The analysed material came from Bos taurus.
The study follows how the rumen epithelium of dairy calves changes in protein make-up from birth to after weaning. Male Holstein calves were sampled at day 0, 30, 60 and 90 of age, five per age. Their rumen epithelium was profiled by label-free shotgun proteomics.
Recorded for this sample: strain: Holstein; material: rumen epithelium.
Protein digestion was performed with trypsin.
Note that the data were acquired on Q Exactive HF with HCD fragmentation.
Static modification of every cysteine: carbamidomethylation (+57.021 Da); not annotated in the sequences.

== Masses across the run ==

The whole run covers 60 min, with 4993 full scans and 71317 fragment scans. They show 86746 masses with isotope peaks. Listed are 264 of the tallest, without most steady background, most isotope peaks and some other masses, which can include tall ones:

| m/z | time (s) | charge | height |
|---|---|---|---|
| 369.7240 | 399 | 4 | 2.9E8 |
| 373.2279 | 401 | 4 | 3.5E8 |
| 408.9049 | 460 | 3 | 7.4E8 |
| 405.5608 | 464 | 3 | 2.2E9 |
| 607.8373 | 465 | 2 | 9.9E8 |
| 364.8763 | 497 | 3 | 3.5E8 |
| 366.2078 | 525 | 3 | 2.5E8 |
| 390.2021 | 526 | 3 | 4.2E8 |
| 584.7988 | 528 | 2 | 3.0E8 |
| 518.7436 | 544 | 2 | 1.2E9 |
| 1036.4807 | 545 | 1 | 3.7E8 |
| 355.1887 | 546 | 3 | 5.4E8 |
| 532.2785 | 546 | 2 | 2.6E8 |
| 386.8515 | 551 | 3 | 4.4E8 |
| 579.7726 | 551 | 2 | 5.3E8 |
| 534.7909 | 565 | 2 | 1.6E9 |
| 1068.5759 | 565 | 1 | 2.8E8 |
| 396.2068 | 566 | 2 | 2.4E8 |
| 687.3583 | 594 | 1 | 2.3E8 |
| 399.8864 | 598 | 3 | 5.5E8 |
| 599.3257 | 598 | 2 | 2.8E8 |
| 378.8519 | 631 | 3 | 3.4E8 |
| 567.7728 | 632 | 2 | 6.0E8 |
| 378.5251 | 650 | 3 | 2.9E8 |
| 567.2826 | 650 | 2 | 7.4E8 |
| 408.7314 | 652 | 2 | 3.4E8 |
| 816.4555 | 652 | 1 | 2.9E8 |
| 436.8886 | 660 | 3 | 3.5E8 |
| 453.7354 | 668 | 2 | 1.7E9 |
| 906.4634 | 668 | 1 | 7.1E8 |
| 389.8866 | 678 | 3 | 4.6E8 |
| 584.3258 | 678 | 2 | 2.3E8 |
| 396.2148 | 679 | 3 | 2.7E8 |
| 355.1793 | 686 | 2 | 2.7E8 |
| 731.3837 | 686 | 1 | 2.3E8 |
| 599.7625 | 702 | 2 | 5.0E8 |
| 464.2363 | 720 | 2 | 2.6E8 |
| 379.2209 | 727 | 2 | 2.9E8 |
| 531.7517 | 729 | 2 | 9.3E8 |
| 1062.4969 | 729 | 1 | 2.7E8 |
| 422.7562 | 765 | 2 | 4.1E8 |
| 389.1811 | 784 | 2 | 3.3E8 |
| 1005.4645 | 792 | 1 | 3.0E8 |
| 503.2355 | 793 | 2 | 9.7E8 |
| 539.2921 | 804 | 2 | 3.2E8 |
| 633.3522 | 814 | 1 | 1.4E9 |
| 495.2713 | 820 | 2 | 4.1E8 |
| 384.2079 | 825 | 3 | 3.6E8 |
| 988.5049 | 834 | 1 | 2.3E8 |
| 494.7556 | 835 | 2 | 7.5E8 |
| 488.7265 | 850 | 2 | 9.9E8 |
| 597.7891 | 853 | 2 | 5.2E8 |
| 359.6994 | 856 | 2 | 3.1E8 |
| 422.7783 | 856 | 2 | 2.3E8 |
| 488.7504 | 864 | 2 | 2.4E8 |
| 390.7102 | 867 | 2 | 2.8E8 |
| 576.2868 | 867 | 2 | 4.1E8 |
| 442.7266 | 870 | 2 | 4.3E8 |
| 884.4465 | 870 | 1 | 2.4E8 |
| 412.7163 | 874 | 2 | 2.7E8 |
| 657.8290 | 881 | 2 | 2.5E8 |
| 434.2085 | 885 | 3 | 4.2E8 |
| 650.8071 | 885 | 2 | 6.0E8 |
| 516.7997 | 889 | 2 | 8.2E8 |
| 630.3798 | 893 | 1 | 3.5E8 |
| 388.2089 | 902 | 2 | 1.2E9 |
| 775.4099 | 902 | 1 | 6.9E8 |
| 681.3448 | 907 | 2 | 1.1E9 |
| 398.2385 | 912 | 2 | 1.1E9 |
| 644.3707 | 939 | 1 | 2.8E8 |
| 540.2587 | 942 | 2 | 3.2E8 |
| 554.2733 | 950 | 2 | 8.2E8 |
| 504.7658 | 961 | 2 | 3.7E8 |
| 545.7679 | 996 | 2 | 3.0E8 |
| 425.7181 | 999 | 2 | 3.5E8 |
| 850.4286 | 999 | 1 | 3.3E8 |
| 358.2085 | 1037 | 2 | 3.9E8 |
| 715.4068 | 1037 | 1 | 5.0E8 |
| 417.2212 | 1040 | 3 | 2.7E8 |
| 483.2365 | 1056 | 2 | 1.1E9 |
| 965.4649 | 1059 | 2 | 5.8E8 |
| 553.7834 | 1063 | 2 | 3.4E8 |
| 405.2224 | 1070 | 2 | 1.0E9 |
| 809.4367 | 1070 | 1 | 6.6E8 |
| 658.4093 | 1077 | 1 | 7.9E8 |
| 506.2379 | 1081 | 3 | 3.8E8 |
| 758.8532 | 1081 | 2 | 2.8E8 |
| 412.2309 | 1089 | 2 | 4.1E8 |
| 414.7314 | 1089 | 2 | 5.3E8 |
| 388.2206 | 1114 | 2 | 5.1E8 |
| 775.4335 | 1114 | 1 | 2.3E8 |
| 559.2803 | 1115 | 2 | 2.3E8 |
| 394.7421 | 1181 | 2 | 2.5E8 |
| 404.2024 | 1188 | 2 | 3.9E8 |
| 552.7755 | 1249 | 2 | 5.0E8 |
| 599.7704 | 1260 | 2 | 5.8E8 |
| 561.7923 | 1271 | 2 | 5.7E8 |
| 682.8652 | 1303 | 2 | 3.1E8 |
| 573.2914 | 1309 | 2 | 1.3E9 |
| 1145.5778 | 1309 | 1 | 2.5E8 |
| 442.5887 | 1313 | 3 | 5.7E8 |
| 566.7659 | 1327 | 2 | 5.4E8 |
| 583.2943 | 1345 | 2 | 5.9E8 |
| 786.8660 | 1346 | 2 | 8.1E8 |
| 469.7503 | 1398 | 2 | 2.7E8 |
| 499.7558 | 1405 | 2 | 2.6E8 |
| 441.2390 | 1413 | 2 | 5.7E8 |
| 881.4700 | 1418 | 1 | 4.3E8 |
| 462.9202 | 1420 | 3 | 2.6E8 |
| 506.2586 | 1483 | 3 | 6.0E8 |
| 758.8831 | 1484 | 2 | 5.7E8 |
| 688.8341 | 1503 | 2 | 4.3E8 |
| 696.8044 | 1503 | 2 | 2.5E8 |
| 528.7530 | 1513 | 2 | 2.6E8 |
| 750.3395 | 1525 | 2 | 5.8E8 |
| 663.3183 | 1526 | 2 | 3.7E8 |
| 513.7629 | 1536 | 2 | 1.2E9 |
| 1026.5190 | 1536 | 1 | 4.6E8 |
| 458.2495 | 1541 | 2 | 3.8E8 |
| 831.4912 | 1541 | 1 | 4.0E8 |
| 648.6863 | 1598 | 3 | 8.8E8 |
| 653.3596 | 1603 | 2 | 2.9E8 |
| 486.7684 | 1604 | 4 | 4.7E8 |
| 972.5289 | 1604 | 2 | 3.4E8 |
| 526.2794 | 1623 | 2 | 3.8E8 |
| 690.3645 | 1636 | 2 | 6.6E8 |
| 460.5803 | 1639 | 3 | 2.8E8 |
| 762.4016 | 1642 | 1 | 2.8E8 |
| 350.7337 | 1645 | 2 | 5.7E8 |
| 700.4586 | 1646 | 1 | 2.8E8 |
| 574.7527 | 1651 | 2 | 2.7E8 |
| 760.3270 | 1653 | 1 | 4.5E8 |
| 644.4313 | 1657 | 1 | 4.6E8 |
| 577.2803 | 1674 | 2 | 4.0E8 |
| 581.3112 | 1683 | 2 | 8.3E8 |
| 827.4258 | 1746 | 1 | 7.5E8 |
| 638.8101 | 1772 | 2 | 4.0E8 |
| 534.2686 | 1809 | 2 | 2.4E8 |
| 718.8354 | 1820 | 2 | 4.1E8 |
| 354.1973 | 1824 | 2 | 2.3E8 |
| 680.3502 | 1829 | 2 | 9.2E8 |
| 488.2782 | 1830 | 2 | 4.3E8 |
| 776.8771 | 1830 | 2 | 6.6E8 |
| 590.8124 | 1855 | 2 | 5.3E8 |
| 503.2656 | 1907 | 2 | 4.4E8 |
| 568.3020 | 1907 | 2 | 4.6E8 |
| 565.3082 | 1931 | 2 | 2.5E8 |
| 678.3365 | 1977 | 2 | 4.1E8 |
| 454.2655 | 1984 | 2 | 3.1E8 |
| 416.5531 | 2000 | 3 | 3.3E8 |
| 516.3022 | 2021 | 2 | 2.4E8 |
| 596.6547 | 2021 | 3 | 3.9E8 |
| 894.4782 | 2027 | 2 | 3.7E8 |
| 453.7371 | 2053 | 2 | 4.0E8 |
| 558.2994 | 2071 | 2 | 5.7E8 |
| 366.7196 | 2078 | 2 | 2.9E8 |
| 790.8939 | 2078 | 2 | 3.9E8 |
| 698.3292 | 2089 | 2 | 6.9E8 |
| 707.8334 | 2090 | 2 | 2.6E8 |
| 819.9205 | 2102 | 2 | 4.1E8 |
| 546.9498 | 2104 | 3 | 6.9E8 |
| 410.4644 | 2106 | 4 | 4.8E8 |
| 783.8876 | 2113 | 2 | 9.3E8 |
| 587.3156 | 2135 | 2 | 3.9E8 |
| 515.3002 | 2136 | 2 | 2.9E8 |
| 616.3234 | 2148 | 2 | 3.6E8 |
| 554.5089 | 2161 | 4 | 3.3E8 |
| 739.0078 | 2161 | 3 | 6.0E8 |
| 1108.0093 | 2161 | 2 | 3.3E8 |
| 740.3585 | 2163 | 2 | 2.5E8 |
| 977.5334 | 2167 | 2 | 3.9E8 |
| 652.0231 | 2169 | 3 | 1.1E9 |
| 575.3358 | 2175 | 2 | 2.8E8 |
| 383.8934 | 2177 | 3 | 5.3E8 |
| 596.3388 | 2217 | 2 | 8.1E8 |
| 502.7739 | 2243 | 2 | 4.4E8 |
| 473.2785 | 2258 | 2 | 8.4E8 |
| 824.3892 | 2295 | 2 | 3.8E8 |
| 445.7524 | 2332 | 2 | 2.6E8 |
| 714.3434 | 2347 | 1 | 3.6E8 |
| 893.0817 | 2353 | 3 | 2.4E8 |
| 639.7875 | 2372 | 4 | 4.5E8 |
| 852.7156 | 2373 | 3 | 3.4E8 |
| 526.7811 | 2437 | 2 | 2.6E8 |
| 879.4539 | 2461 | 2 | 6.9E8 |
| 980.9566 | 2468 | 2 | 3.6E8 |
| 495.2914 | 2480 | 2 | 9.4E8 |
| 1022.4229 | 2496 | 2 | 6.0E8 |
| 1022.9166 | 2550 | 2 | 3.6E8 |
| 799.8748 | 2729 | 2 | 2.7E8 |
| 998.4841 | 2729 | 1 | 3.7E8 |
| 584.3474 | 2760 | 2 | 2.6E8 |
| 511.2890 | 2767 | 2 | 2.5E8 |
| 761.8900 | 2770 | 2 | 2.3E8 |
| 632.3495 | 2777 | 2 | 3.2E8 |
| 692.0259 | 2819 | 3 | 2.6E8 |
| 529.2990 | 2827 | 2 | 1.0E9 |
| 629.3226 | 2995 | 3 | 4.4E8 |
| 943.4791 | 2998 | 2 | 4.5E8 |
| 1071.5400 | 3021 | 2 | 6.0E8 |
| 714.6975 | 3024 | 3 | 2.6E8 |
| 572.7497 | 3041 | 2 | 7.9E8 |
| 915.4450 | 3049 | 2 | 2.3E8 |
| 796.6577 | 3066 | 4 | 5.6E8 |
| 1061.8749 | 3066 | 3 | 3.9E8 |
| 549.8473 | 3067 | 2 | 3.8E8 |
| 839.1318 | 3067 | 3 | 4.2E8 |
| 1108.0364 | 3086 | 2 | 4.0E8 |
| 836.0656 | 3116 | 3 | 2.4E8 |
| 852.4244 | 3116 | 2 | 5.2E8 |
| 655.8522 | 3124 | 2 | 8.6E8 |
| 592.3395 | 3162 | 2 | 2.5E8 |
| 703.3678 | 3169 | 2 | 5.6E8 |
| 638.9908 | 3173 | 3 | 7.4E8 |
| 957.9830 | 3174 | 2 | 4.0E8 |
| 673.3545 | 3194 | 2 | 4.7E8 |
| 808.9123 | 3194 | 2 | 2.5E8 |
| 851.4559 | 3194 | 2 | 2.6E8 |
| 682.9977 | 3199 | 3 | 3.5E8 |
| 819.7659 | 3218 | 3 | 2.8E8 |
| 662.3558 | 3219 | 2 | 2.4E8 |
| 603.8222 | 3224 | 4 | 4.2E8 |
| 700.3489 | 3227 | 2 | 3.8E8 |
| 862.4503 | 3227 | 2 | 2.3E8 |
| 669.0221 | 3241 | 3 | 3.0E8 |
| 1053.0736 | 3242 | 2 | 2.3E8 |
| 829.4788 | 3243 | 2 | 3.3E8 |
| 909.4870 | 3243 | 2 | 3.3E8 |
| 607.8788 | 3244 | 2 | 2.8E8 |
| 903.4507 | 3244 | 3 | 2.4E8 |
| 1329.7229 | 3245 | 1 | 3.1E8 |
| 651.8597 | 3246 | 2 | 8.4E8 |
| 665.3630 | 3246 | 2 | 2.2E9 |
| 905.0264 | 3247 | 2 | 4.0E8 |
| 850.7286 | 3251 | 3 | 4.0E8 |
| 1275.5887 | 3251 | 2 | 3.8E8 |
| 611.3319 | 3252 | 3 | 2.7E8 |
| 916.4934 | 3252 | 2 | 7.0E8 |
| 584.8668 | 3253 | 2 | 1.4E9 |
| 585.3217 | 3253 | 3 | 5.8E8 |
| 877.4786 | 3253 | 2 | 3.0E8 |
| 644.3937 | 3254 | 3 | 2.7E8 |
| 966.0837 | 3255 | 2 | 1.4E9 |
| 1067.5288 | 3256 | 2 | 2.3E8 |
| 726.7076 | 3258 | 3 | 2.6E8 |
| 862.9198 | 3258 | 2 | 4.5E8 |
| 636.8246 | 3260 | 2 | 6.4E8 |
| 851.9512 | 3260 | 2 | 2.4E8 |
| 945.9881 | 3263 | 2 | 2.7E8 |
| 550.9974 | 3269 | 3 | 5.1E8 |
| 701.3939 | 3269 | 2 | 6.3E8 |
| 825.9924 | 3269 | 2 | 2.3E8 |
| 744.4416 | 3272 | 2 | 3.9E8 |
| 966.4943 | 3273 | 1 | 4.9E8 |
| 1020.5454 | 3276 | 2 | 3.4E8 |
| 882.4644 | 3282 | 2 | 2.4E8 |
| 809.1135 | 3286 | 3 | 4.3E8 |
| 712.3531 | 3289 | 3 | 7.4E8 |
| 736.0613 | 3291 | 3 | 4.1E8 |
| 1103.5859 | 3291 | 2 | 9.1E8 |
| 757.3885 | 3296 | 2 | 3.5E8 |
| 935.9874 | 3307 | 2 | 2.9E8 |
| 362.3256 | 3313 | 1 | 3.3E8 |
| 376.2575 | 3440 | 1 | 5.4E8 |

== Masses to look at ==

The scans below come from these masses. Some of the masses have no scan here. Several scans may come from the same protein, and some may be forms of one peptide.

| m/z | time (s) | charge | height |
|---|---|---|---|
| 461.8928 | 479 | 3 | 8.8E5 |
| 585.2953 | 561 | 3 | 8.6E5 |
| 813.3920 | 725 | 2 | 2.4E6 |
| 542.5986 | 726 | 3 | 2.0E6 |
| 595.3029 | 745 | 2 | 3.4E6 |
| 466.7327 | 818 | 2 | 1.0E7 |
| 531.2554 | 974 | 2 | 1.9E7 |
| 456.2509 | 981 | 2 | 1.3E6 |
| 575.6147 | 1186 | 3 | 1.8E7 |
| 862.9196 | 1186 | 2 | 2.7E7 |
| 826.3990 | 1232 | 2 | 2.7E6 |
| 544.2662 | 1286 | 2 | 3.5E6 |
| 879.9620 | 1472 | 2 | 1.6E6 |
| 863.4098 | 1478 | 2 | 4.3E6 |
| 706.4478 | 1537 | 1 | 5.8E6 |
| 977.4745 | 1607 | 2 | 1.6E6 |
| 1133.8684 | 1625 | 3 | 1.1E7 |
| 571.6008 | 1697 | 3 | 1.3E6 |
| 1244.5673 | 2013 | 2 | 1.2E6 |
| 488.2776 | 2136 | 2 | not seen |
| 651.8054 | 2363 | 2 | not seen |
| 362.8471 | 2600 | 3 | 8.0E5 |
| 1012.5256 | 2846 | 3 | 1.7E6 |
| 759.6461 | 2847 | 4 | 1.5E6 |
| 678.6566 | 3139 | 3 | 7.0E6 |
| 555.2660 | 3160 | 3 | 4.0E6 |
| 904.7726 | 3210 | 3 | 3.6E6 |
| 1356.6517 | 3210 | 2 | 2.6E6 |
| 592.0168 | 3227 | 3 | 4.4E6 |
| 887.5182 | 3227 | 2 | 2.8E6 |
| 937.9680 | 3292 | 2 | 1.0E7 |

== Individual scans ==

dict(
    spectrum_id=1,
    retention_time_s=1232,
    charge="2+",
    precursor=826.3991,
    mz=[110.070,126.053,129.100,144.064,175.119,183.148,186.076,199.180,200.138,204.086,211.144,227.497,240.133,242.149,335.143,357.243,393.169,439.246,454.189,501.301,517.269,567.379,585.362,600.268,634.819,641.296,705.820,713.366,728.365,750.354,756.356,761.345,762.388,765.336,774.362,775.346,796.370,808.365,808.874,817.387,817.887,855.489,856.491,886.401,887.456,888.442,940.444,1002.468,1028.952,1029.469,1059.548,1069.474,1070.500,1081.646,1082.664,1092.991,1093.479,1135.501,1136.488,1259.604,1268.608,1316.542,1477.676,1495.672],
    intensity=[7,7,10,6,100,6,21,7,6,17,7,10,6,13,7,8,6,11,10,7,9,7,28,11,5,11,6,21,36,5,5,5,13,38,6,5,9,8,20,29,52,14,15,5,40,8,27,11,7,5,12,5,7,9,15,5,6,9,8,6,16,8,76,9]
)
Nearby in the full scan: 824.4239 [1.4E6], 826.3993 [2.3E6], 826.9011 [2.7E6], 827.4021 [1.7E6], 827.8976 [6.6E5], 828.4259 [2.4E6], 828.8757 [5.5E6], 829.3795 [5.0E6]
Identified fragments: 175.119 y1 +R | 517.269 y4 +LND | 774.362 y6 +QE | 887.456 y7 +L | 1002.468 y8 +D | 1259.604 y10 +KE | 705.820 y11 2+ +E[Cation:Na] | 242.149 b2 +LQ | 393.169 b3 +E[Cation:Na] | 765.336 b6 +KED | 1135.501 b9 +LQE | 1477.676 b12 +LND | 756.356 y6-H2O | 761.345 y12-NH3 2+ | 817.387 prec-H2O 2+ | 817.887 prec-NH3 2+
Likeliest peptide: LQEKEDLQELNDR and a sodium ion in place of a proton (+21.982 Da), position not fixed by the fragments
Reliability: fairly confident, 90%
Not ruled out: nothing close
Protein: Prelamin-A/C (LMNA, A0AAA9SIS5)

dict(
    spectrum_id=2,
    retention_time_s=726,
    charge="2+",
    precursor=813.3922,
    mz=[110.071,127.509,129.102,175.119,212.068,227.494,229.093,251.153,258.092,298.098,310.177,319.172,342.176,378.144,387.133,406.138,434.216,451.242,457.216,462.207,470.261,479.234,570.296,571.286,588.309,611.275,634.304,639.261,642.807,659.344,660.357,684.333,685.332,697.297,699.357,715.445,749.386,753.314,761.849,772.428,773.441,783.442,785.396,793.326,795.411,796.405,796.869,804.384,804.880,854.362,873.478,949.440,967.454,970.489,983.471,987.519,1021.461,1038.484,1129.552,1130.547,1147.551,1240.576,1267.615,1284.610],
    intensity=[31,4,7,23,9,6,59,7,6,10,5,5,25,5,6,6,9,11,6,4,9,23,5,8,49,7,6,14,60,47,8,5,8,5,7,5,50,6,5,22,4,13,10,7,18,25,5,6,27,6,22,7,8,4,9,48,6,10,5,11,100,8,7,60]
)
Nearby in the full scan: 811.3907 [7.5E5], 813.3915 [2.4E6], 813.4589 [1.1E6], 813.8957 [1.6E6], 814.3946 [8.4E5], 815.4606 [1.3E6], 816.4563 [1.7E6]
Identified fragments: 175.119 y1 +R | 319.172 y3 +GS | 588.309 y6 +PTA | 659.344 y7 +A | 772.428 y8 +I | 873.478 y9 +T | 987.519 y10 +N | 1147.551 y11 +C | 1284.610 y12 +H | 642.807 y12 2+ | 699.357 y13 2+ +I | 229.093 b2 +NN | 342.176 b3 +I | 479.234 b4 +H | 639.261 b5 +C | 753.314 b6 +N | 854.362 b7 +T | 967.454 b8 +I | 1038.484 b9 +A | 570.296 y6-H2O | 571.286 y6-NH3 | 970.489 y10-NH3 | 1129.552 y11-H2O | 634.304 y12-NH3 2+ | 212.068 b2-NH3 | 462.207 b4-NH3 | 949.440 b8-H2O | 1021.461 b9-NH3 | 451.242 a4 | 611.275 a5 | 804.384 prec-H2O 2+ | 804.880 prec-NH3 2+ | 298.098 int(HC) | 110.071 immonium H
Likeliest peptide: NNIHCNTIAPTAGSR
Reliability: confident, 99%
Not ruled out: nothing close
Protein: Peroxisomal multifunctional enzyme type 2 (HSD17B4, A0AAF6DLX9)

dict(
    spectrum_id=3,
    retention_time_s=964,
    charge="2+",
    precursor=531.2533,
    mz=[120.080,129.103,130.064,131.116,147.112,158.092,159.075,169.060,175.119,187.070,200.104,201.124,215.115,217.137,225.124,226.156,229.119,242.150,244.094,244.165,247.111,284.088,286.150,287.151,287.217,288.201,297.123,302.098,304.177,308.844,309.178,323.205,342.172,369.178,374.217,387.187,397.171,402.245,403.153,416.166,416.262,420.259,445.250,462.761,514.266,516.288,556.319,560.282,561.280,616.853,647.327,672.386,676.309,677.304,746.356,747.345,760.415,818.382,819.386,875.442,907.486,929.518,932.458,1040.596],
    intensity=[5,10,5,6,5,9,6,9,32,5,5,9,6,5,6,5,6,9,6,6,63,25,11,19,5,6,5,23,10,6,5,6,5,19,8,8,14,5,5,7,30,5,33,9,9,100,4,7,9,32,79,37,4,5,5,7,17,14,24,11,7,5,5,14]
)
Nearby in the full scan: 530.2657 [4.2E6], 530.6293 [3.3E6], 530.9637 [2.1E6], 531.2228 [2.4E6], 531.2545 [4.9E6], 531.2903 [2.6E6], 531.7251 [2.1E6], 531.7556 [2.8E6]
Identified fragments: 175.119 y1 +R | 374.217 y3 +QA | 445.250 y4 +A | 516.288 y5 +A | 647.327 y6 +M | 760.415 y7 +L | 875.442 y8 +D | 932.458 y9 +G | 187.070 b2 +EG | 302.098 b3 +D | 158.092 y1-NH3 | 169.060 b2-H2O | 284.088 b3-H2O | 397.171 b4-H2O | 159.075 a2 | 200.104 int(AQ) | 201.124 int(DL-CO) | 229.119 int(DL)
Likeliest peptide: EGDLMAAQAR
Reliability: confident, 99%
Not ruled out: nothing close
Protein: Prelamin-A/C (LMNA, A0AAA9SIS5)

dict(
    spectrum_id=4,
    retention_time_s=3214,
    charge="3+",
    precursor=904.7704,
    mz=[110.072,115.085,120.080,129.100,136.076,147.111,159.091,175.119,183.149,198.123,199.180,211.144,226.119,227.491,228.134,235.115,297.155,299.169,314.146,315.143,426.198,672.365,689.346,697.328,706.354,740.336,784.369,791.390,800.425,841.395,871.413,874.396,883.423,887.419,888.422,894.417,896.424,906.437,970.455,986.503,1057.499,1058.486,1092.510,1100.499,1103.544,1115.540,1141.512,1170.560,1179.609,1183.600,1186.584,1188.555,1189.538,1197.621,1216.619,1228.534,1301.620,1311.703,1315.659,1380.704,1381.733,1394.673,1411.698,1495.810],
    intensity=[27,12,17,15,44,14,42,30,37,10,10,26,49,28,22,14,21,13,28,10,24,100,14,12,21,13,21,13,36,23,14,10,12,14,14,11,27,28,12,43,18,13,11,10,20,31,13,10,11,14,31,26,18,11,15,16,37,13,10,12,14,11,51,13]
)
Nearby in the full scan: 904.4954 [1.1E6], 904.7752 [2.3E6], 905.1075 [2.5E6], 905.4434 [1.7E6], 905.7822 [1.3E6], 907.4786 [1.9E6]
Identified fragments: 175.119 y1 +R | 672.365 y6 | 800.425 y7 +Q | 986.503 y8 +W | 1115.540 y9 +E | 1186.584 y10 +A | 1411.698 y12 +PQ | 706.354 y12 2+ | 871.413 b8 | 1057.499 b9 +W | 1301.620 b11 +ML | 1394.673 y12-NH3 | 226.119 b2-H2O | 183.149 int(LP-CO) | 211.144 int(LP) | 297.155 int(PQA) | 315.143 int(WQ) | 426.198 int(PQAE) | 740.336 int(PQAEWQ) | 159.091 immonium W
Likeliest peptide: DKLGDQDVWMLPQAEWQPGETLR
Reliability: confident, 99%
Not ruled out: nothing close
Protein: Large ribosomal subunit protein mL46 (MRPL46, Q3SZ22)

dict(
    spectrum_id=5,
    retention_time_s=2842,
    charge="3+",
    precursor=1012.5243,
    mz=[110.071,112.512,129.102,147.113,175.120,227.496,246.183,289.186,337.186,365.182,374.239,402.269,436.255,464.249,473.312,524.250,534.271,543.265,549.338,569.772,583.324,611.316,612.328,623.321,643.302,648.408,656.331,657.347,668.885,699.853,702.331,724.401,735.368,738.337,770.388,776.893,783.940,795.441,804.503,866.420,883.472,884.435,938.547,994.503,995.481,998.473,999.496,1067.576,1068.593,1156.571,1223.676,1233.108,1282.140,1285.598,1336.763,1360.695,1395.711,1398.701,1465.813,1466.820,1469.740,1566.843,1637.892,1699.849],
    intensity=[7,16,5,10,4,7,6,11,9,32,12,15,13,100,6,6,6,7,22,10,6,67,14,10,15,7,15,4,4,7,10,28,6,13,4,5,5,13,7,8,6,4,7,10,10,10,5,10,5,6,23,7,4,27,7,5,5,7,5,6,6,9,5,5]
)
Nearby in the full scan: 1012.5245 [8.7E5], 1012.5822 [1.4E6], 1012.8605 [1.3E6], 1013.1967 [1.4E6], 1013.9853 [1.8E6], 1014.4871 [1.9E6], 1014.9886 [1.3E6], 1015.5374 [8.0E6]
Identified fragments: 147.113 y1 +K | 246.183 y2 +V | 374.239 y4 +GA | 473.312 y5 +V | 938.547 y9 | 1067.576 y10 +E | 1223.676 y12 +GV | 1336.763 y13 +L | 668.885 y13 2+ | 1465.813 y14 +E | 1566.843 y15 +T | 783.940 y15 2+ | 1637.892 y16 +A | 656.331 b6 | 770.388 b8 +GG | 883.472 b9 +L | 998.473 b10 +D | 543.265 b11 2+ +S | 1156.571 b12 +A | 1285.598 b13 +E | 643.302 b13 2+ | 1398.701 b14 +L | 699.853 b14 2+ | 1469.740 b15 +A | 735.368 b15 2+ | 1282.140 b25 2+ | 1395.711 b28 2+ +VGA | 129.102 y1-H2O | 724.401 y14-H2O 2+ | 866.420 b9-NH3 | 569.772 b12-H2O 2+ | 776.893 b16-H2O 2+ | 110.071 immonium H | 1466.820 y14 isotope
Likeliest peptide: RLEAADGGLDSAELATELGVEHQTVVGAVK
Reliability: confident, 99%
Not ruled out: nothing close
Protein: Phenylalanine--tRNA ligase alpha subunit (FARSA, A7MBD4)

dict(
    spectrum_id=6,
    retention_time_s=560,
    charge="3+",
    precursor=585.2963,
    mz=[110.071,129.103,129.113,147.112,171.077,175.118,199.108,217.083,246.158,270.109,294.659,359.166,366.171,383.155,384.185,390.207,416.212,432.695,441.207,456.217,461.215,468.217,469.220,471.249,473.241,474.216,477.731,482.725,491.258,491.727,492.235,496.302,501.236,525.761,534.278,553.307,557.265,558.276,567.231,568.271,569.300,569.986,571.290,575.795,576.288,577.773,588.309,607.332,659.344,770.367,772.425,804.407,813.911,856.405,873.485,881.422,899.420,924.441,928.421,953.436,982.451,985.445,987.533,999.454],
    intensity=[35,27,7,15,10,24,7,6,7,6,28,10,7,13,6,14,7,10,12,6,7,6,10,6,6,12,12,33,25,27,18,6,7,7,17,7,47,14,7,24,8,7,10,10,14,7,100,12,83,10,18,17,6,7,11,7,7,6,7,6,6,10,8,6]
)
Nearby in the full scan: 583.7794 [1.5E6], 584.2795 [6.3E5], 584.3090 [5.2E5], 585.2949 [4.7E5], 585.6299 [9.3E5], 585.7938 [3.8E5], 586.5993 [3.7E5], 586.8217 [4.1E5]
Relative to scan 2, the neutral mass is about 128.10 Da heavier. The peaks in common include that scan's y1, y6, y7, y8, y9 and y10. Shifted by that mass: that scan's b4 to 607.332 (b5 here), b6 to 881.422 (b7 here), b7 to 982.451 (b8 here).
Identified fragments: 175.118 y1 +R | 390.207 y4 +AGS | 491.258 y5 +T | 588.309 y6 +P | 294.659 y6 2+ | 659.344 y7 +A | 772.425 y8 +I | 873.485 y9 +T | 987.533 y10 +N | 607.332 b5 | 384.185 b6 2+ +C | 881.422 b7 +N | 441.207 b7 2+ | 982.451 b8 +T | 491.727 b8 2+ | 473.241 y5-H2O | 571.290 y6-NH3 | 432.695 b7-NH3 2+ | 482.725 b8-H2O 2+ | 199.108 int(PT) | 110.071 immonium H | 129.113 immonium R
Likeliest peptide: KNNIHCNTIAPTAGSR
Reliability: confident, 99%
Not ruled out: nothing close
Protein: Peroxisomal multifunctional enzyme type 2 (HSD17B4, A0AAF6DLX9)

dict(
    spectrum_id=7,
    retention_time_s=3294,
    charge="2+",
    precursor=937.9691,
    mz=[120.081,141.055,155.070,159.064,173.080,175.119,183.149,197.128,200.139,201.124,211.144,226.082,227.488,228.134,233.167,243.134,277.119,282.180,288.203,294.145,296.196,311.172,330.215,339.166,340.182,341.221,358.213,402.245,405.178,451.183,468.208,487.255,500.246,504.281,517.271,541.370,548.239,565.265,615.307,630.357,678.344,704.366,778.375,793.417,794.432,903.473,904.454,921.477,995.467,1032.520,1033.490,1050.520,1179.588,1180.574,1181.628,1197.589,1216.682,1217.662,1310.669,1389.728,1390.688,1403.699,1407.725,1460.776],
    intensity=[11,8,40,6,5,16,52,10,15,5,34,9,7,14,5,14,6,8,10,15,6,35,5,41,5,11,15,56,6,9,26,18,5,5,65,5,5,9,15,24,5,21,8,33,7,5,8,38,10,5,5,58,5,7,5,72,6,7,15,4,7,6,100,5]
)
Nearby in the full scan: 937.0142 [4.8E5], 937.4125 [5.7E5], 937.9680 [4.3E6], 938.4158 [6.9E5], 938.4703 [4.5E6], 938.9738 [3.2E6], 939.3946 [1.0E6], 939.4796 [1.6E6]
Identified fragments: none
Likeliest peptide: unknown

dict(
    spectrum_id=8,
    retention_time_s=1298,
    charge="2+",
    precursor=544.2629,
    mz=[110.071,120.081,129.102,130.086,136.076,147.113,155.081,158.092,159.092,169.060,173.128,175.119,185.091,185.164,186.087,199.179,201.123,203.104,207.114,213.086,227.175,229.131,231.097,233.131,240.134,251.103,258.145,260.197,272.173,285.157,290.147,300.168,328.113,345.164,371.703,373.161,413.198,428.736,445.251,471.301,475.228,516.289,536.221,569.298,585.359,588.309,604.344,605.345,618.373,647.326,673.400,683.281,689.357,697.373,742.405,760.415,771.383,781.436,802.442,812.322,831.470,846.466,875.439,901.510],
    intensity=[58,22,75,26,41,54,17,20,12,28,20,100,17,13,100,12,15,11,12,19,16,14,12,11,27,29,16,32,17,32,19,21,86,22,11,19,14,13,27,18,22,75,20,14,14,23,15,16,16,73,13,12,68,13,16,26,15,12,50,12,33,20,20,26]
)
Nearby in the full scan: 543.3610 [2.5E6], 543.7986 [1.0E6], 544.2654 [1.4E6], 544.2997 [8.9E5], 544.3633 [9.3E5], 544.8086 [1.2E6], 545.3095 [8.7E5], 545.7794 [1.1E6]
Relative to scan 3, the neutral mass is about 26.02 Da heavier. Recurring here: that scan's y1, y4, y5, y6, y7 and y8. Shifted by that mass: scan 3's b2 to 213.086, b3 to 328.113.
Identified fragments: 175.119 y1 +R | 445.251 y4 +AQA | 516.289 y5 +A | 647.326 y6 +M | 760.415 y7 +L | 875.439 y8 +D | 213.086 b2 +[Delta:H(2)C(2)]-EG | 328.113 b3 +D | 158.092 y1-NH3 | 229.131 y2-NH3 | 185.091 a2
Likeliest peptide: [Delta:H(2)C(2)]-EGDLMAAQAR
Reliability: fairly confident, 90%
Not ruled out: nothing close
Protein: Prelamin-A/C (LMNA, A0AAA9SIS5)

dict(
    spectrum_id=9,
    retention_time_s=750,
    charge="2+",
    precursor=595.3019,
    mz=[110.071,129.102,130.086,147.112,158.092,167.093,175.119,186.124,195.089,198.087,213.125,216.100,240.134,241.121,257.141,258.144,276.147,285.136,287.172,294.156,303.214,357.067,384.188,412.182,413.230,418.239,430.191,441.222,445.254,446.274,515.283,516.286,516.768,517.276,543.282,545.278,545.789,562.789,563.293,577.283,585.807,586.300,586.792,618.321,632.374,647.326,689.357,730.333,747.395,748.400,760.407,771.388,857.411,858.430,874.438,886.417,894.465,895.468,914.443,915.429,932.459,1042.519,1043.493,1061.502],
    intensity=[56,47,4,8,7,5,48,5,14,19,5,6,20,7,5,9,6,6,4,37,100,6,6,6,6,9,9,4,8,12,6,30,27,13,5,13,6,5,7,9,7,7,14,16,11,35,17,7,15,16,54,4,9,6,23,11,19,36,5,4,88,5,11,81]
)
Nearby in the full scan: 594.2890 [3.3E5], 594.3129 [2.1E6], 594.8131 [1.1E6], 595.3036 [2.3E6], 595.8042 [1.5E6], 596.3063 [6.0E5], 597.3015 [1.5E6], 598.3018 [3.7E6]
Compared with scan 3, the neutral mass is about 128.10 Da heavier. The peaks in common include scan 3's y1, y4, y5, y6, y7 and y9. Shifted by that mass: scan 3's b3 to 430.191 (b4 here).
Identified fragments: 175.119 y1 +R | 445.254 y4 +AQA | 516.286 y5 +A | 647.326 y6 +M | 760.407 y7 +L | 932.459 y9 +GD | 1061.502 y10 +E | 258.144 b2 +KE | 430.191 b4 +GD | 543.282 b5 +L | 158.092 y1-NH3 | 914.443 y9-H2O | 915.429 y9-NH3 | 1043.493 y10-H2O | 240.134 b2-H2O | 241.121 b2-NH3 | 412.182 b4-H2O | 287.172 a3 | 515.283 a5 | 586.300 prec-H2O 2+ | 586.792 prec-NH3 2+
Likeliest peptide: KEGDLMAAQAR
Reliability: confident, 99%
Not ruled out: nothing close
Protein: Prelamin-A/C (LMNA, A0AAA9SIS5)

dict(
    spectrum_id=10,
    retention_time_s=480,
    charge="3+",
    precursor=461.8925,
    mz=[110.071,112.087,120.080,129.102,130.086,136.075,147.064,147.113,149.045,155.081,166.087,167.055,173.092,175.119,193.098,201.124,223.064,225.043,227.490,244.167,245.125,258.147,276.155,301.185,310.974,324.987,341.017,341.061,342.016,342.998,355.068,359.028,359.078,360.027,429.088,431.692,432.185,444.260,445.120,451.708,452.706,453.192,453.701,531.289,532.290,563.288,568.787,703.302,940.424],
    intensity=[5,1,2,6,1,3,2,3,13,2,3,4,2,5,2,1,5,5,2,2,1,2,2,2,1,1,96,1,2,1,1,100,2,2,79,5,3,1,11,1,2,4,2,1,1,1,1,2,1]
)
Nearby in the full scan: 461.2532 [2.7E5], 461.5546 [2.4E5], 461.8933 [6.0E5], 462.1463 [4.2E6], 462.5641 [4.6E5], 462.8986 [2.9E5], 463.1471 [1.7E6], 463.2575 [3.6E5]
Identified fragments: 147.113 y1 +K | 276.155 y2 +E | 940.424 y7 | 166.087 b3 2+ +KSD | 129.102 y1-H2O | 130.086 y1-NH3 | 258.147 y2-H2O | 136.075 immonium Y
Likeliest peptide: KSDLYEEKDEK
Reliability: fairly confident, 90%
Not ruled out: nothing close
Protein: Large ribosomal subunit protein mL46 (MRPL46, Q3SZ22)

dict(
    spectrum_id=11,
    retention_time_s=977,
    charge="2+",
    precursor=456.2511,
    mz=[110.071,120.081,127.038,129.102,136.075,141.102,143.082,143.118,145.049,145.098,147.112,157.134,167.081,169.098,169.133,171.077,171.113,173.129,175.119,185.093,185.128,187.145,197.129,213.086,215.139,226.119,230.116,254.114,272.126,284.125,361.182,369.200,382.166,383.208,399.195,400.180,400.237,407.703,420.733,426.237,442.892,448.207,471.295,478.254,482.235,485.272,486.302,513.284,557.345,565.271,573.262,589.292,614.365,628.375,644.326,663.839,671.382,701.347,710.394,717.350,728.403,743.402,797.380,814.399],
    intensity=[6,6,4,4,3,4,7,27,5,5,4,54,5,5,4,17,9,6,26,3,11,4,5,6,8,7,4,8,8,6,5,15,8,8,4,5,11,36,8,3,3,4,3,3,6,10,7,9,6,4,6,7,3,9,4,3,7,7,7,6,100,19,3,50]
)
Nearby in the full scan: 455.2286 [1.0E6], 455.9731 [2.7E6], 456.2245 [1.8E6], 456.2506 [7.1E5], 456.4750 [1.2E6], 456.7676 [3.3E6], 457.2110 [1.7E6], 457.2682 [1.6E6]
Identified fragments: 175.119 y1 +R | 486.302 y4 +TLP | 557.345 y5 +A | 628.375 y6 +A | 743.402 y7 +D | 420.733 y8 2+ +P | 169.098 b2 +AP | 284.125 b3 +D | 141.102 a2
Likeliest peptide: APDAATLPR
Reliability: fairly confident, 90%
Not ruled out: nothing close
Protein: Nicastrin (NCSTN, F1MT12)

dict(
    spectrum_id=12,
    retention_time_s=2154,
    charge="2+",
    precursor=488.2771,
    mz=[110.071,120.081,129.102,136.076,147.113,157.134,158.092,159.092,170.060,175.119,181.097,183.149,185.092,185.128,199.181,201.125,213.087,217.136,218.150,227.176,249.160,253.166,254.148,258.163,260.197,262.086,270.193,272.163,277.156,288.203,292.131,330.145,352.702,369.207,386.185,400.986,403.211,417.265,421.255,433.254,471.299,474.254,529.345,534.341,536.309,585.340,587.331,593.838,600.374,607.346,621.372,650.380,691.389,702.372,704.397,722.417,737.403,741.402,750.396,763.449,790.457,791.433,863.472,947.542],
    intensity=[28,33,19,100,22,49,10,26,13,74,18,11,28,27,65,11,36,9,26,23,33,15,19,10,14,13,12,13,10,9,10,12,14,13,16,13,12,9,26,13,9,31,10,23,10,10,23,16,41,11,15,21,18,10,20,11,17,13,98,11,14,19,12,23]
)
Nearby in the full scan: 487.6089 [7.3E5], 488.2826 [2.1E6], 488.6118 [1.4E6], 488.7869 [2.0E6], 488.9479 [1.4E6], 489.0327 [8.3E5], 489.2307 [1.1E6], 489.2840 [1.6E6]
Identified fragments: 147.113 y1 +K | 260.197 y2 +L | 536.309 y4 +FE | 607.346 y5 +A | 704.397 y6 +P | 352.702 y6 2+ | 791.433 y7 +S | 185.128 b2 +AL | 272.163 b3 +S | 129.102 y1-H2O | 254.148 b3-H2O | 157.134 a2 | 120.081 immonium F
Likeliest peptide: ALSPAFELK
Reliability: confident, 99%
Not ruled out: nothing close
Protein: Nicastrin (NCSTN, F1MT12)

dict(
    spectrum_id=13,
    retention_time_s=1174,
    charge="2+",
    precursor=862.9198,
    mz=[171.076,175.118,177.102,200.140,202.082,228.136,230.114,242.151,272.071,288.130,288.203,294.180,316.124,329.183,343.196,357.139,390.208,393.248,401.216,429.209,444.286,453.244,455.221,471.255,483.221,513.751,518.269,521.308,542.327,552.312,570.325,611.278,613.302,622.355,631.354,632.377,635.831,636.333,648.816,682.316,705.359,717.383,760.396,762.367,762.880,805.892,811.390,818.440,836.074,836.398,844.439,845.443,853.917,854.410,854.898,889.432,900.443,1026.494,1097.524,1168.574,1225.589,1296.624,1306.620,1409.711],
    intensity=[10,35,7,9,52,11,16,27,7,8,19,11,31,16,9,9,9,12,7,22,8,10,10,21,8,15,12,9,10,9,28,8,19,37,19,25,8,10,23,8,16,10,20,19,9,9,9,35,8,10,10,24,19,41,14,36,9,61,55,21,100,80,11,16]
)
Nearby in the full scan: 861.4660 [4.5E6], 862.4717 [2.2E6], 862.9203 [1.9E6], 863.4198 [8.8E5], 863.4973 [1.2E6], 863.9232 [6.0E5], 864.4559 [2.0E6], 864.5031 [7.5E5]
Identified fragments: 175.118 y1 +R | 390.208 y3 +QS | 518.269 y4 +Q | 631.354 y5 +L | 760.396 y6 +E | 889.432 y7 +E | 1026.494 y8 +H | 513.751 y8 2+ | 1097.524 y9 +A | 1168.574 y10 +A | 1225.589 y11 +G | 613.302 y11 2+ | 1296.624 y12 +A | 648.816 y12 2+ | 1409.711 y13 +L | 705.359 y13 2+ | 805.892 y15 2+ +SN | 202.082 b2 +NS | 316.124 b3 +N | 429.209 b4 +L | 836.398 b9 | 483.221 b10 2+ +E | 611.278 b7-NH3 | 682.316 b8-NH3 | 288.130 a3 | 401.216 a4 | 853.917 prec-H2O 2+ | 854.410 prec-NH3 2+ | 242.151 int(LQ)
Likeliest peptide: NSNLAGAAHEELQQSR
Reliability: confident, 99%
Not ruled out: nothing close
Protein: Prelamin-A/C (LMNA, A0AAA9SIS5)

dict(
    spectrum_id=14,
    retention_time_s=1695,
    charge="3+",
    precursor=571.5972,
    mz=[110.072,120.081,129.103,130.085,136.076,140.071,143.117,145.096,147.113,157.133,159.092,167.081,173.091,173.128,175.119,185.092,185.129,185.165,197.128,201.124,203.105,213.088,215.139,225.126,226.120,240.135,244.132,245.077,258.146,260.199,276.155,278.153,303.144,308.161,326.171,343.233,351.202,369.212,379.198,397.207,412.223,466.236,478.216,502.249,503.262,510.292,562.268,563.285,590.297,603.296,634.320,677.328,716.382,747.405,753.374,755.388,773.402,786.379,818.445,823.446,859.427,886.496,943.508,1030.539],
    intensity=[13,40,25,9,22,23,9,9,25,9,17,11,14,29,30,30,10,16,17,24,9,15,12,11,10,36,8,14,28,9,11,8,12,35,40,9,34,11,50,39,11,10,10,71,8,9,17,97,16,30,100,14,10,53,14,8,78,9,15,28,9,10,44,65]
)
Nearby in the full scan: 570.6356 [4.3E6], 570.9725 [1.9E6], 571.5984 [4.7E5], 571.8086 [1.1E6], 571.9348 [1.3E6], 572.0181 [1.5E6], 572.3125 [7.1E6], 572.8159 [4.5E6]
Identified fragments: 147.113 y1 +K | 260.199 y2 +L | 753.374 y6 | 677.328 y11 2+ | 129.103 y1-H2O | 130.085 y1-NH3 | 213.088 b2-H2O | 203.105 a2 | 136.076 immonium Y
Likeliest peptide: ETEDELDKYSENLK
Reliability: fairly confident, 90%
Not ruled out: nothing close
Protein: Tropomyosin alpha-4 chain (TPM4, A6QR15)
Another precursor seems to contribute: ISGLGLTPEEK [z=2] - 201.124 b2 | 258.146 b3 | 276.155 y2 | 502.249 y4 | 603.296 y5 | 716.382 y6 | 773.402 y7 | 943.508 y9 | 1030.539 y10

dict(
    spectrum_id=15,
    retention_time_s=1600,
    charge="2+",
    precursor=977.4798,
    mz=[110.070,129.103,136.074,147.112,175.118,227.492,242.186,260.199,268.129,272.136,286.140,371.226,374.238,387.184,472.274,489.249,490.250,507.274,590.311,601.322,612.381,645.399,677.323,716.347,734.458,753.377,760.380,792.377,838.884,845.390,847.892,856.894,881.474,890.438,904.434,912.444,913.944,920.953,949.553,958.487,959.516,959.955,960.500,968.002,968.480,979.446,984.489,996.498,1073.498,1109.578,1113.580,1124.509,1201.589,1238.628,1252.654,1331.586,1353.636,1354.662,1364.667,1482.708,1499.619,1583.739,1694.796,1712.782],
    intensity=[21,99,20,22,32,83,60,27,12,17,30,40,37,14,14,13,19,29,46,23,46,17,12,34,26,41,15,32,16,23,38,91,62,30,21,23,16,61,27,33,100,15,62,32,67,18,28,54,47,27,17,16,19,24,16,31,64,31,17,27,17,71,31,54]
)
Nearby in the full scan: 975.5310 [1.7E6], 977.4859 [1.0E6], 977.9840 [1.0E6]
Relative to scan 14, this peptide measures about 241.18 Da heavier. The peaks in common include scan 14's y1, y2, y6 and y11 2+.
Identified fragments: 147.112 y1 +K | 260.199 y2 +L | 374.238 y3 +N | 590.311 y5 +SE | 753.377 y6 +Y | 881.474 y7 +K | 996.498 y8 +D | 1109.578 y9 +L | 1238.628 y10 +E | 1353.636 y11 +D | 677.323 y11 2+ | 1482.708 y12 +E | 1583.739 y13 +T | 792.377 y13 2+ | 1712.782 y14 +E | 856.894 y14 2+ | 920.953 y15 2+ +K | 242.186 b2 +LK | 371.226 b3 +E | 472.274 b4 +T | 601.322 b5 +E | 716.347 b6 +D | 845.390 b7 +E | 958.487 b8 +L | 1073.498 b9 +D | 1201.589 b10 +K | 1364.667 b11 +Y | 1694.796 b14 +SEN | 847.892 b14 2+ | 904.434 b15 2+ +L | 129.103 y1-H2O | 490.250 y8-NH3 2+ | 912.444 y15-NH3 2+ | 838.884 b14-H2O 2+ | 968.480 prec-H2O 2+ | 136.074 immonium Y
Likeliest peptide: LKETEDELDKYSENLK
Reliability: confident, 99%
Not ruled out: nothing close
Protein: Tropomyosin alpha-4 chain (TPM4, A6QR15)

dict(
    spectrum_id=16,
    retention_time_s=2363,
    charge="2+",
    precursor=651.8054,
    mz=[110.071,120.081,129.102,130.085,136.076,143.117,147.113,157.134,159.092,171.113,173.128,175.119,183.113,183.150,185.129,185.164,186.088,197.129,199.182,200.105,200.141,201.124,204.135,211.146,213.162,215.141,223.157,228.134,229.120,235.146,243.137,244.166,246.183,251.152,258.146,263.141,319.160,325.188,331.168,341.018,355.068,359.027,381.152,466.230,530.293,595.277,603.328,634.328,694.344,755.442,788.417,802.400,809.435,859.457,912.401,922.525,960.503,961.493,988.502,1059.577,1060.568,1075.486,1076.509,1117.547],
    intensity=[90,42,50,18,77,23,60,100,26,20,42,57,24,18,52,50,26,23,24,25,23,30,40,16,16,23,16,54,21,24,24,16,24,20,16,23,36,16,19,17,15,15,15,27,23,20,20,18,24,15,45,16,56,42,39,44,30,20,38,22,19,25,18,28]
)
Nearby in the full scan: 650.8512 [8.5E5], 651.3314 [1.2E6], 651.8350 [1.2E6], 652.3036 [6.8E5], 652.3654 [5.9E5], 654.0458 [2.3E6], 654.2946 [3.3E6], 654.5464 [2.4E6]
Identified fragments: 147.113 y1 +K | 204.135 y2 +G | 319.160 y3 +N[Deamidated] | 466.230 y4 +F | 595.277 y5 +E | 694.344 y6 +V | 912.401 y8 +SM | 1075.486 y9 +Y | 228.134 b3 +GAV | 129.102 y1-H2O | 130.085 y1-NH3 | 200.141 a3 | 120.081 immonium F | 136.076 immonium Y
Likeliest peptide: GAVYSMVEFN[Deamidated]GK
Reliability: confident, 99%
Not ruled out: nothing close
Protein: DNA damage-binding protein 1 (DDB1, A1A4K3)

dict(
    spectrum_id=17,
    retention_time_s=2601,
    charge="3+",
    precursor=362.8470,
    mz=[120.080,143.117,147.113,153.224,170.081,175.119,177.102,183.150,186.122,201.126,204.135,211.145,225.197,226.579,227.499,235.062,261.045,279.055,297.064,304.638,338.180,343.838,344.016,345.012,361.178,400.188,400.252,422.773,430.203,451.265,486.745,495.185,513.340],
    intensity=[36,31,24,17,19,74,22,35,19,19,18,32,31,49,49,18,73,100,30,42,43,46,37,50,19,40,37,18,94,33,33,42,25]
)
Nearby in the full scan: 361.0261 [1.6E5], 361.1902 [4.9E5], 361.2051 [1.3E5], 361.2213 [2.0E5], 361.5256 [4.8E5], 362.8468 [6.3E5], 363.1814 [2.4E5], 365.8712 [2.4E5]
Identified fragments: none
Likeliest peptide: no peptide assigned

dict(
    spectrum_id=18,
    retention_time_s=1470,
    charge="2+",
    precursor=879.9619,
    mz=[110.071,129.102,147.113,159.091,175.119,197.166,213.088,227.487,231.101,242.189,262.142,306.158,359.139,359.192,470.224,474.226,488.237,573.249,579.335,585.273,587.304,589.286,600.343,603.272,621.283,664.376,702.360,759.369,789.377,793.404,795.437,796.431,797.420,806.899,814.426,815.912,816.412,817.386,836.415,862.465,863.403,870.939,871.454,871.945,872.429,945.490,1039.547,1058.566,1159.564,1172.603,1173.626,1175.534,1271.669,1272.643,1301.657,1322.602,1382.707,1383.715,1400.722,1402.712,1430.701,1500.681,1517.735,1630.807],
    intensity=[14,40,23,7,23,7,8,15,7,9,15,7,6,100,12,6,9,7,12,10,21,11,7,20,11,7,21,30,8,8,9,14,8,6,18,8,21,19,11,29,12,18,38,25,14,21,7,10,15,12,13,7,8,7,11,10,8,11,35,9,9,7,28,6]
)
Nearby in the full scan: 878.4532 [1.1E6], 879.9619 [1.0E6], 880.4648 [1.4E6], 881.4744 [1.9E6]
Identified fragments: 147.113 y1 +K | 262.142 y2 +D | 589.286 y6 | 1172.603 y11 | 1301.657 y12 +E | 1430.701 y13 +Q[Deamidated] | 1517.735 y14 +S | 759.369 y14 2+ | 242.189 b2 +IK | 587.304 b5 +SQ[Deamidated]E | 1383.715 b13 | 806.899 b15 2+ +ND | 129.102 y1-H2O | 1500.681 y14-NH3 | 814.426 y15-H2O 2+ | 1039.547 b9-NH3 | 870.939 prec-H2O 2+ | 871.454 prec-NH3 2+
Likeliest peptide: IKSQ[Deamidated]ELEVKNAAANDK
Reliability: leaning, 80%
Not ruled out: something unlisted (doubtful, 20%)
Protein: Cytoplasmic dynein 1 heavy chain 1 (DYNC1H1, E1BDX8), if the peptide is right

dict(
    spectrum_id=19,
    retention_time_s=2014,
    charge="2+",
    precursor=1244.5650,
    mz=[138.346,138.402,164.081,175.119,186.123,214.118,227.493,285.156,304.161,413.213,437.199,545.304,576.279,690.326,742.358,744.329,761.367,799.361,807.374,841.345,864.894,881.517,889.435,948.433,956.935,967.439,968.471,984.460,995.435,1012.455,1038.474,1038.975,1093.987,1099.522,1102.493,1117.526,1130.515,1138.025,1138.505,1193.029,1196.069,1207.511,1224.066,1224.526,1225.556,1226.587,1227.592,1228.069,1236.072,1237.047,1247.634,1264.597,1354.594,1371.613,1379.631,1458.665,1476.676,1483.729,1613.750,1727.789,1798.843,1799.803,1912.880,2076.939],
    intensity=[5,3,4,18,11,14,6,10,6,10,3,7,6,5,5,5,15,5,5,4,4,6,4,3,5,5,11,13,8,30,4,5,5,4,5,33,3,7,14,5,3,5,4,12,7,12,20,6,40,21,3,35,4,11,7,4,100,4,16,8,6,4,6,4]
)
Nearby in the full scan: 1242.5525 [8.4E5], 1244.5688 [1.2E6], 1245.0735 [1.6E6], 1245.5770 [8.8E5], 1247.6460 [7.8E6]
Identified fragments: 175.119 y1 +R | 304.161 y2 +E | 545.304 y4 +QL | 889.435 y7 +QSE | 1117.526 y9 +PM | 1264.597 y10 +F | 1379.631 y11 +D | 1476.676 y12 +P | 1613.750 y13 +H | 807.374 y13 2+ | 1798.843 y15 +AN | 1912.880 y16 +N | 956.935 y16 2+ | 1038.474 y17 2+ +Y | 1102.493 y18 2+ +Q | 1138.025 y19 2+ +A | 214.118 b2 +NV | 285.156 b3 +A | 413.213 b4 +Q | 576.279 b5 +Y | 690.326 b6 +N | 761.367 b7 +A | 1012.455 b9 +NH | 1224.526 b11 +PD | 1371.613 b12 +F | 1727.789 b15 +PMQ | 1099.522 y9-H2O | 1458.665 y12-H2O | 948.433 y16-NH3 2+ | 1093.987 y18-NH3 2+ | 744.329 b7-NH3 | 995.435 b9-NH3 | 1207.511 b11-NH3 | 1354.594 b12-NH3 | 186.123 a2 | 984.460 a9 | 1236.072 prec-NH3 2+ | 1038.975 y17 2+ isotope
Likeliest peptide: NVAQYNANHPDFPMQSEQLER
Reliability: confident, 99%
Not ruled out: nothing close
Protein: Cytoplasmic dynein 1 heavy chain 1 (DYNC1H1, E1BDX8)

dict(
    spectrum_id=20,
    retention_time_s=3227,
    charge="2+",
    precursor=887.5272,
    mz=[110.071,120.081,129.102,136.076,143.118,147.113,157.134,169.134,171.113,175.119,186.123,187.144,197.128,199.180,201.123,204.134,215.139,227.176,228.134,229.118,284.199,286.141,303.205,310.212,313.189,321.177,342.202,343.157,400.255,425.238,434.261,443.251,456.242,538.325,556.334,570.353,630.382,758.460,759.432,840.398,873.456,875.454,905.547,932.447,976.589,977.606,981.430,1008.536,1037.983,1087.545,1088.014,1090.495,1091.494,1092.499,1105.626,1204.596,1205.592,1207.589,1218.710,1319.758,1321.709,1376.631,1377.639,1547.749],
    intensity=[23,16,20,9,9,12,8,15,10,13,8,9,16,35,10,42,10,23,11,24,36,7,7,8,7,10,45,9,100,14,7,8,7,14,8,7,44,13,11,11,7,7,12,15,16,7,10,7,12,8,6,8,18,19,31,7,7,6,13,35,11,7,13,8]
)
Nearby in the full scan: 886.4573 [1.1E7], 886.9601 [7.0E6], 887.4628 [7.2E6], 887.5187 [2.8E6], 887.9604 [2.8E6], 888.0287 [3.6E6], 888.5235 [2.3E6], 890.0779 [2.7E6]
Identified fragments: 147.113 y1 +K | 321.177 y3 +SS | 434.261 y4 +L | 630.382 y6 +PV | 905.547 y8 +FK | 976.589 y9 +A | 1105.626 y10 +E | 1218.710 y11 +I | 1319.758 y12 +T | 229.118 b2 +LD | 342.202 b3 +L | 556.334 b5 +IT | 129.102 y1-H2O | 538.325 b5-H2O | 201.123 a2 | 310.212 int(PVL) | 443.251 int(DLIT) | 120.081 immonium F
Likeliest peptide: LDLITIEAFKPVLSSK
Reliability: confident, 99%
Not ruled out: nothing close
Protein: Proteasome assembly chaperone 1 (PSMG1, Q0P5F2)

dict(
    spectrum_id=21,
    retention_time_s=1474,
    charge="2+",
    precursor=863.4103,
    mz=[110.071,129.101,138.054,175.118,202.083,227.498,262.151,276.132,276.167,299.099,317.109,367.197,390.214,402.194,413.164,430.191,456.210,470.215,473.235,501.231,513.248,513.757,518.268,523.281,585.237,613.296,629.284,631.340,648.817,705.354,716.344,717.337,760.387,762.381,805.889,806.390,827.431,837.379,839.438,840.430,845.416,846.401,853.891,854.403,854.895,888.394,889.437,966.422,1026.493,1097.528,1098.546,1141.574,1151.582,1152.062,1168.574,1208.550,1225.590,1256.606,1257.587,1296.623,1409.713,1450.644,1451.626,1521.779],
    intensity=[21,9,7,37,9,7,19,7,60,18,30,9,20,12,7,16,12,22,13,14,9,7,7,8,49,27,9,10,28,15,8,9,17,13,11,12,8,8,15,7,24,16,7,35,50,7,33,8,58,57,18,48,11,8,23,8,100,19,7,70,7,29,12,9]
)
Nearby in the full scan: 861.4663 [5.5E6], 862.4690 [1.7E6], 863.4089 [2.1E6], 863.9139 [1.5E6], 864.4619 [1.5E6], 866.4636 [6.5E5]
Compared with scan 13, this peptide measures about 0.98 Da heavier. Recurring here: scan 13's y10, y11, y11 2+, y12, y12 2+, y13, y13 2+ and y15 2+. Shifted by that mass: scan 13's b3 to 317.109, b4 to 430.191, b9 to 837.379.
Identified fragments: 175.118 y1 +R | 262.151 y2 +S | 390.214 y3 +Q | 518.268 y4 +Q | 631.340 y5 +L | 760.387 y6 +E | 889.437 y7 +E | 1026.493 y8 +H | 513.757 y8 2+ | 1097.528 y9 +A | 1168.574 y10 +A | 1225.590 y11 +G | 613.296 y11 2+ | 1296.623 y12 +A | 648.817 y12 2+ | 1409.713 y13 +L | 705.354 y13 2+ | 762.381 y14 2+ +N | 805.889 y15 2+ +S | 317.109 b3 +N[Deamidated]SN | 430.191 b4 +L | 501.231 b5 +A | 629.284 b7 +GA | 837.379 b9 +AH | 966.422 b10 +E | 1208.550 b12 +EL | 299.099 b3-H2O | 413.164 b4-NH3 | 402.194 a4 | 473.235 a5 | 854.403 prec-H2O 2+ | 854.895 prec-NH3 2+ | 202.083 int(SN) | 110.071 immonium H | 806.390 y15 2+ isotope
Likeliest peptide: N[Deamidated]SNLAGAAHEELQQSR
Reliability: leaning, 70%
Not ruled out: NSN[Deamidated]LAGAAHEELQQSR (doubtful, 25%)
These differ only in where the modification sits.
Protein: Prelamin-A/C (LMNA, A0AAA9SIS5)

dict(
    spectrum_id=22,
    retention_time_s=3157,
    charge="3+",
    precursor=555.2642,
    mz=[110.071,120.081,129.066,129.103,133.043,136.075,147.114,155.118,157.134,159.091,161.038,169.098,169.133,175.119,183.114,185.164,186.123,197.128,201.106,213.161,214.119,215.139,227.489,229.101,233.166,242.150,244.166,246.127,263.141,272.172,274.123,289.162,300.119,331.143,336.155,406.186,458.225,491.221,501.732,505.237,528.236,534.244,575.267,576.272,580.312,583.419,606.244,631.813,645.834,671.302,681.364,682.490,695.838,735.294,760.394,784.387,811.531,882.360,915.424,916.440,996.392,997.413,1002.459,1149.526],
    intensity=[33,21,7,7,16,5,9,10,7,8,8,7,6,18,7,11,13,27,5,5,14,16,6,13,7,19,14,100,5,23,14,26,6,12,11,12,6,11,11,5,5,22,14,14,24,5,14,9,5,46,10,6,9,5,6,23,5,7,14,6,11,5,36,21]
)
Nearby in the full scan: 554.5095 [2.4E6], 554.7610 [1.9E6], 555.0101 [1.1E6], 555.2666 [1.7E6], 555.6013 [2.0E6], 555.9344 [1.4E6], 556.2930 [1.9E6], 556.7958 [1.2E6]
Identified fragments: 175.119 y1 +R | 406.186 y3 +AC | 534.244 y4 +Q | 671.302 y5 +H | 336.155 y5 2+ | 784.387 y6 +L | 915.424 y7 +M | 1002.459 y8 +S | 501.732 y8 2+ | 1149.526 y9 +F | 575.267 y9 2+ | 631.813 y10 2+ +L | 695.838 y12 2+ +GA | 274.123 b2 +CL | 331.143 b3 +G | 133.043 a1 | 246.127 a2 | 129.066 int(GA) | 242.150 int(LGA) | 110.071 immonium H | 120.081 immonium F
Likeliest peptide: CLGALFSMLHQACR
Reliability: confident, 99%
Not ruled out: nothing close
Protein: Cytoplasmic dynein 1 heavy chain 1 (DYNC1H1, E1BDX8)

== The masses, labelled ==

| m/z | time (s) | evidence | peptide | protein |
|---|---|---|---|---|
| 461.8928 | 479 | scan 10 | KSDLYEEKDEK | MRPL46 |
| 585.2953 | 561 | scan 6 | KNNIHCNTIAPTAGSR | HSD17B4 |
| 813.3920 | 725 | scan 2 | NNIHCNTIAPTAGSR | HSD17B4 |
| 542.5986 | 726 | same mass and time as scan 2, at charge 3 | NNIHCNTIAPTAGSR | HSD17B4 |
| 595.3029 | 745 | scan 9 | KEGDLMAAQAR | LMNA |
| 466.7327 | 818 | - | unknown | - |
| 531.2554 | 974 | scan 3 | EGDLMAAQAR | LMNA |
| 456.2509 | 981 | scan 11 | APDAATLPR | NCSTN |
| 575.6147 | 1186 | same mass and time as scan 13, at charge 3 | NSNLAGAAHEELQQSR | LMNA |
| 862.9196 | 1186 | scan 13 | NSNLAGAAHEELQQSR | LMNA |
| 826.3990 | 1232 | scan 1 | LQEKEDLQELNDR with a sodium ion in place of a proton (+21.982 Da) (unlocalised) | LMNA |
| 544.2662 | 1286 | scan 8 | [Delta:H(2)C(2)]-EGDLMAAQAR | LMNA |
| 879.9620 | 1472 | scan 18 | IKSQ[Deamidated]ELEVKNAAANDK (uncertain) | DYNC1H1, if the peptide is right |
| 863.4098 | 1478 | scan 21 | N[Deamidated]SNLAGAAHEELQQSR (site uncertain) | LMNA |
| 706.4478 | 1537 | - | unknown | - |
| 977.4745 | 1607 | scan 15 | LKETEDELDKYSENLK | TPM4 |
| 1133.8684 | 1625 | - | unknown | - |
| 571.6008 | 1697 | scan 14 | ETEDELDKYSENLK | TPM4 |
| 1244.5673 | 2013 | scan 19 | NVAQYNANHPDFPMQSEQLER | DYNC1H1 |
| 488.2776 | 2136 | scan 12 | ALSPAFELK | NCSTN |
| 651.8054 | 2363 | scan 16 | GAVYSMVEFN[Deamidated]GK | DDB1 |
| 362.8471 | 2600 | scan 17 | unknown | - |
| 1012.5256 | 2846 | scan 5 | RLEAADGGLDSAELATELGVEHQTVVGAVK | FARSA |
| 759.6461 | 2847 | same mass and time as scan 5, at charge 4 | RLEAADGGLDSAELATELGVEHQTVVGAVK | FARSA |
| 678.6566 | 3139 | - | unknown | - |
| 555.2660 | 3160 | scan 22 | CLGALFSMLHQACR | DYNC1H1 |
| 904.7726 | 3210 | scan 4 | DKLGDQDVWMLPQAEWQPGETLR | MRPL46 |
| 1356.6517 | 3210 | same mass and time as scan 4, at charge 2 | DKLGDQDVWMLPQAEWQPGETLR | MRPL46 |
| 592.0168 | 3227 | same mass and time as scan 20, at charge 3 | LDLITIEAFKPVLSSK | PSMG1 |
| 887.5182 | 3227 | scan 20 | LDLITIEAFKPVLSSK | PSMG1 |
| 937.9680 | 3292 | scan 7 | unknown | - |

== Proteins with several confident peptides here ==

- Scans 1, 3, 8, 9, 13 and 21: 4 peptides of Prelamin-A/C (LMNA, A0AAA9SIS5). These scans cover residues 29-41, 123-133 and 281-296 of its 716 residues.
- Scans 2 and 6: 2 peptides of Peroxisomal multifunctional enzyme type 2 (HSD17B4, A0AAF6DLX9). These scans cover residues 184-199 of its 746 residues.
- Scans 4 and 10: 2 peptides of Large ribosomal subunit protein mL46 (MRPL46, Q3SZ22). These scans cover residues 100-110 and 161-183 of its 277 residues.
- Scans 11 and 12: 2 peptides of Nicastrin (NCSTN, F1MT12). These scans cover residues 371-379 and 686-694 of its 773 residues.
- Scans 14 and 15: 2 peptides of Tropomyosin alpha-4 chain (TPM4, A6QR15). These scans cover residues 50-65 of its 284 residues.
- Scans 19 and 22: 2 peptides of Cytoplasmic dynein 1 heavy chain 1 (DYNC1H1, E1BDX8). These scans cover residues 2479-2513 of its 4671 residues. Scan 18 may belong here too.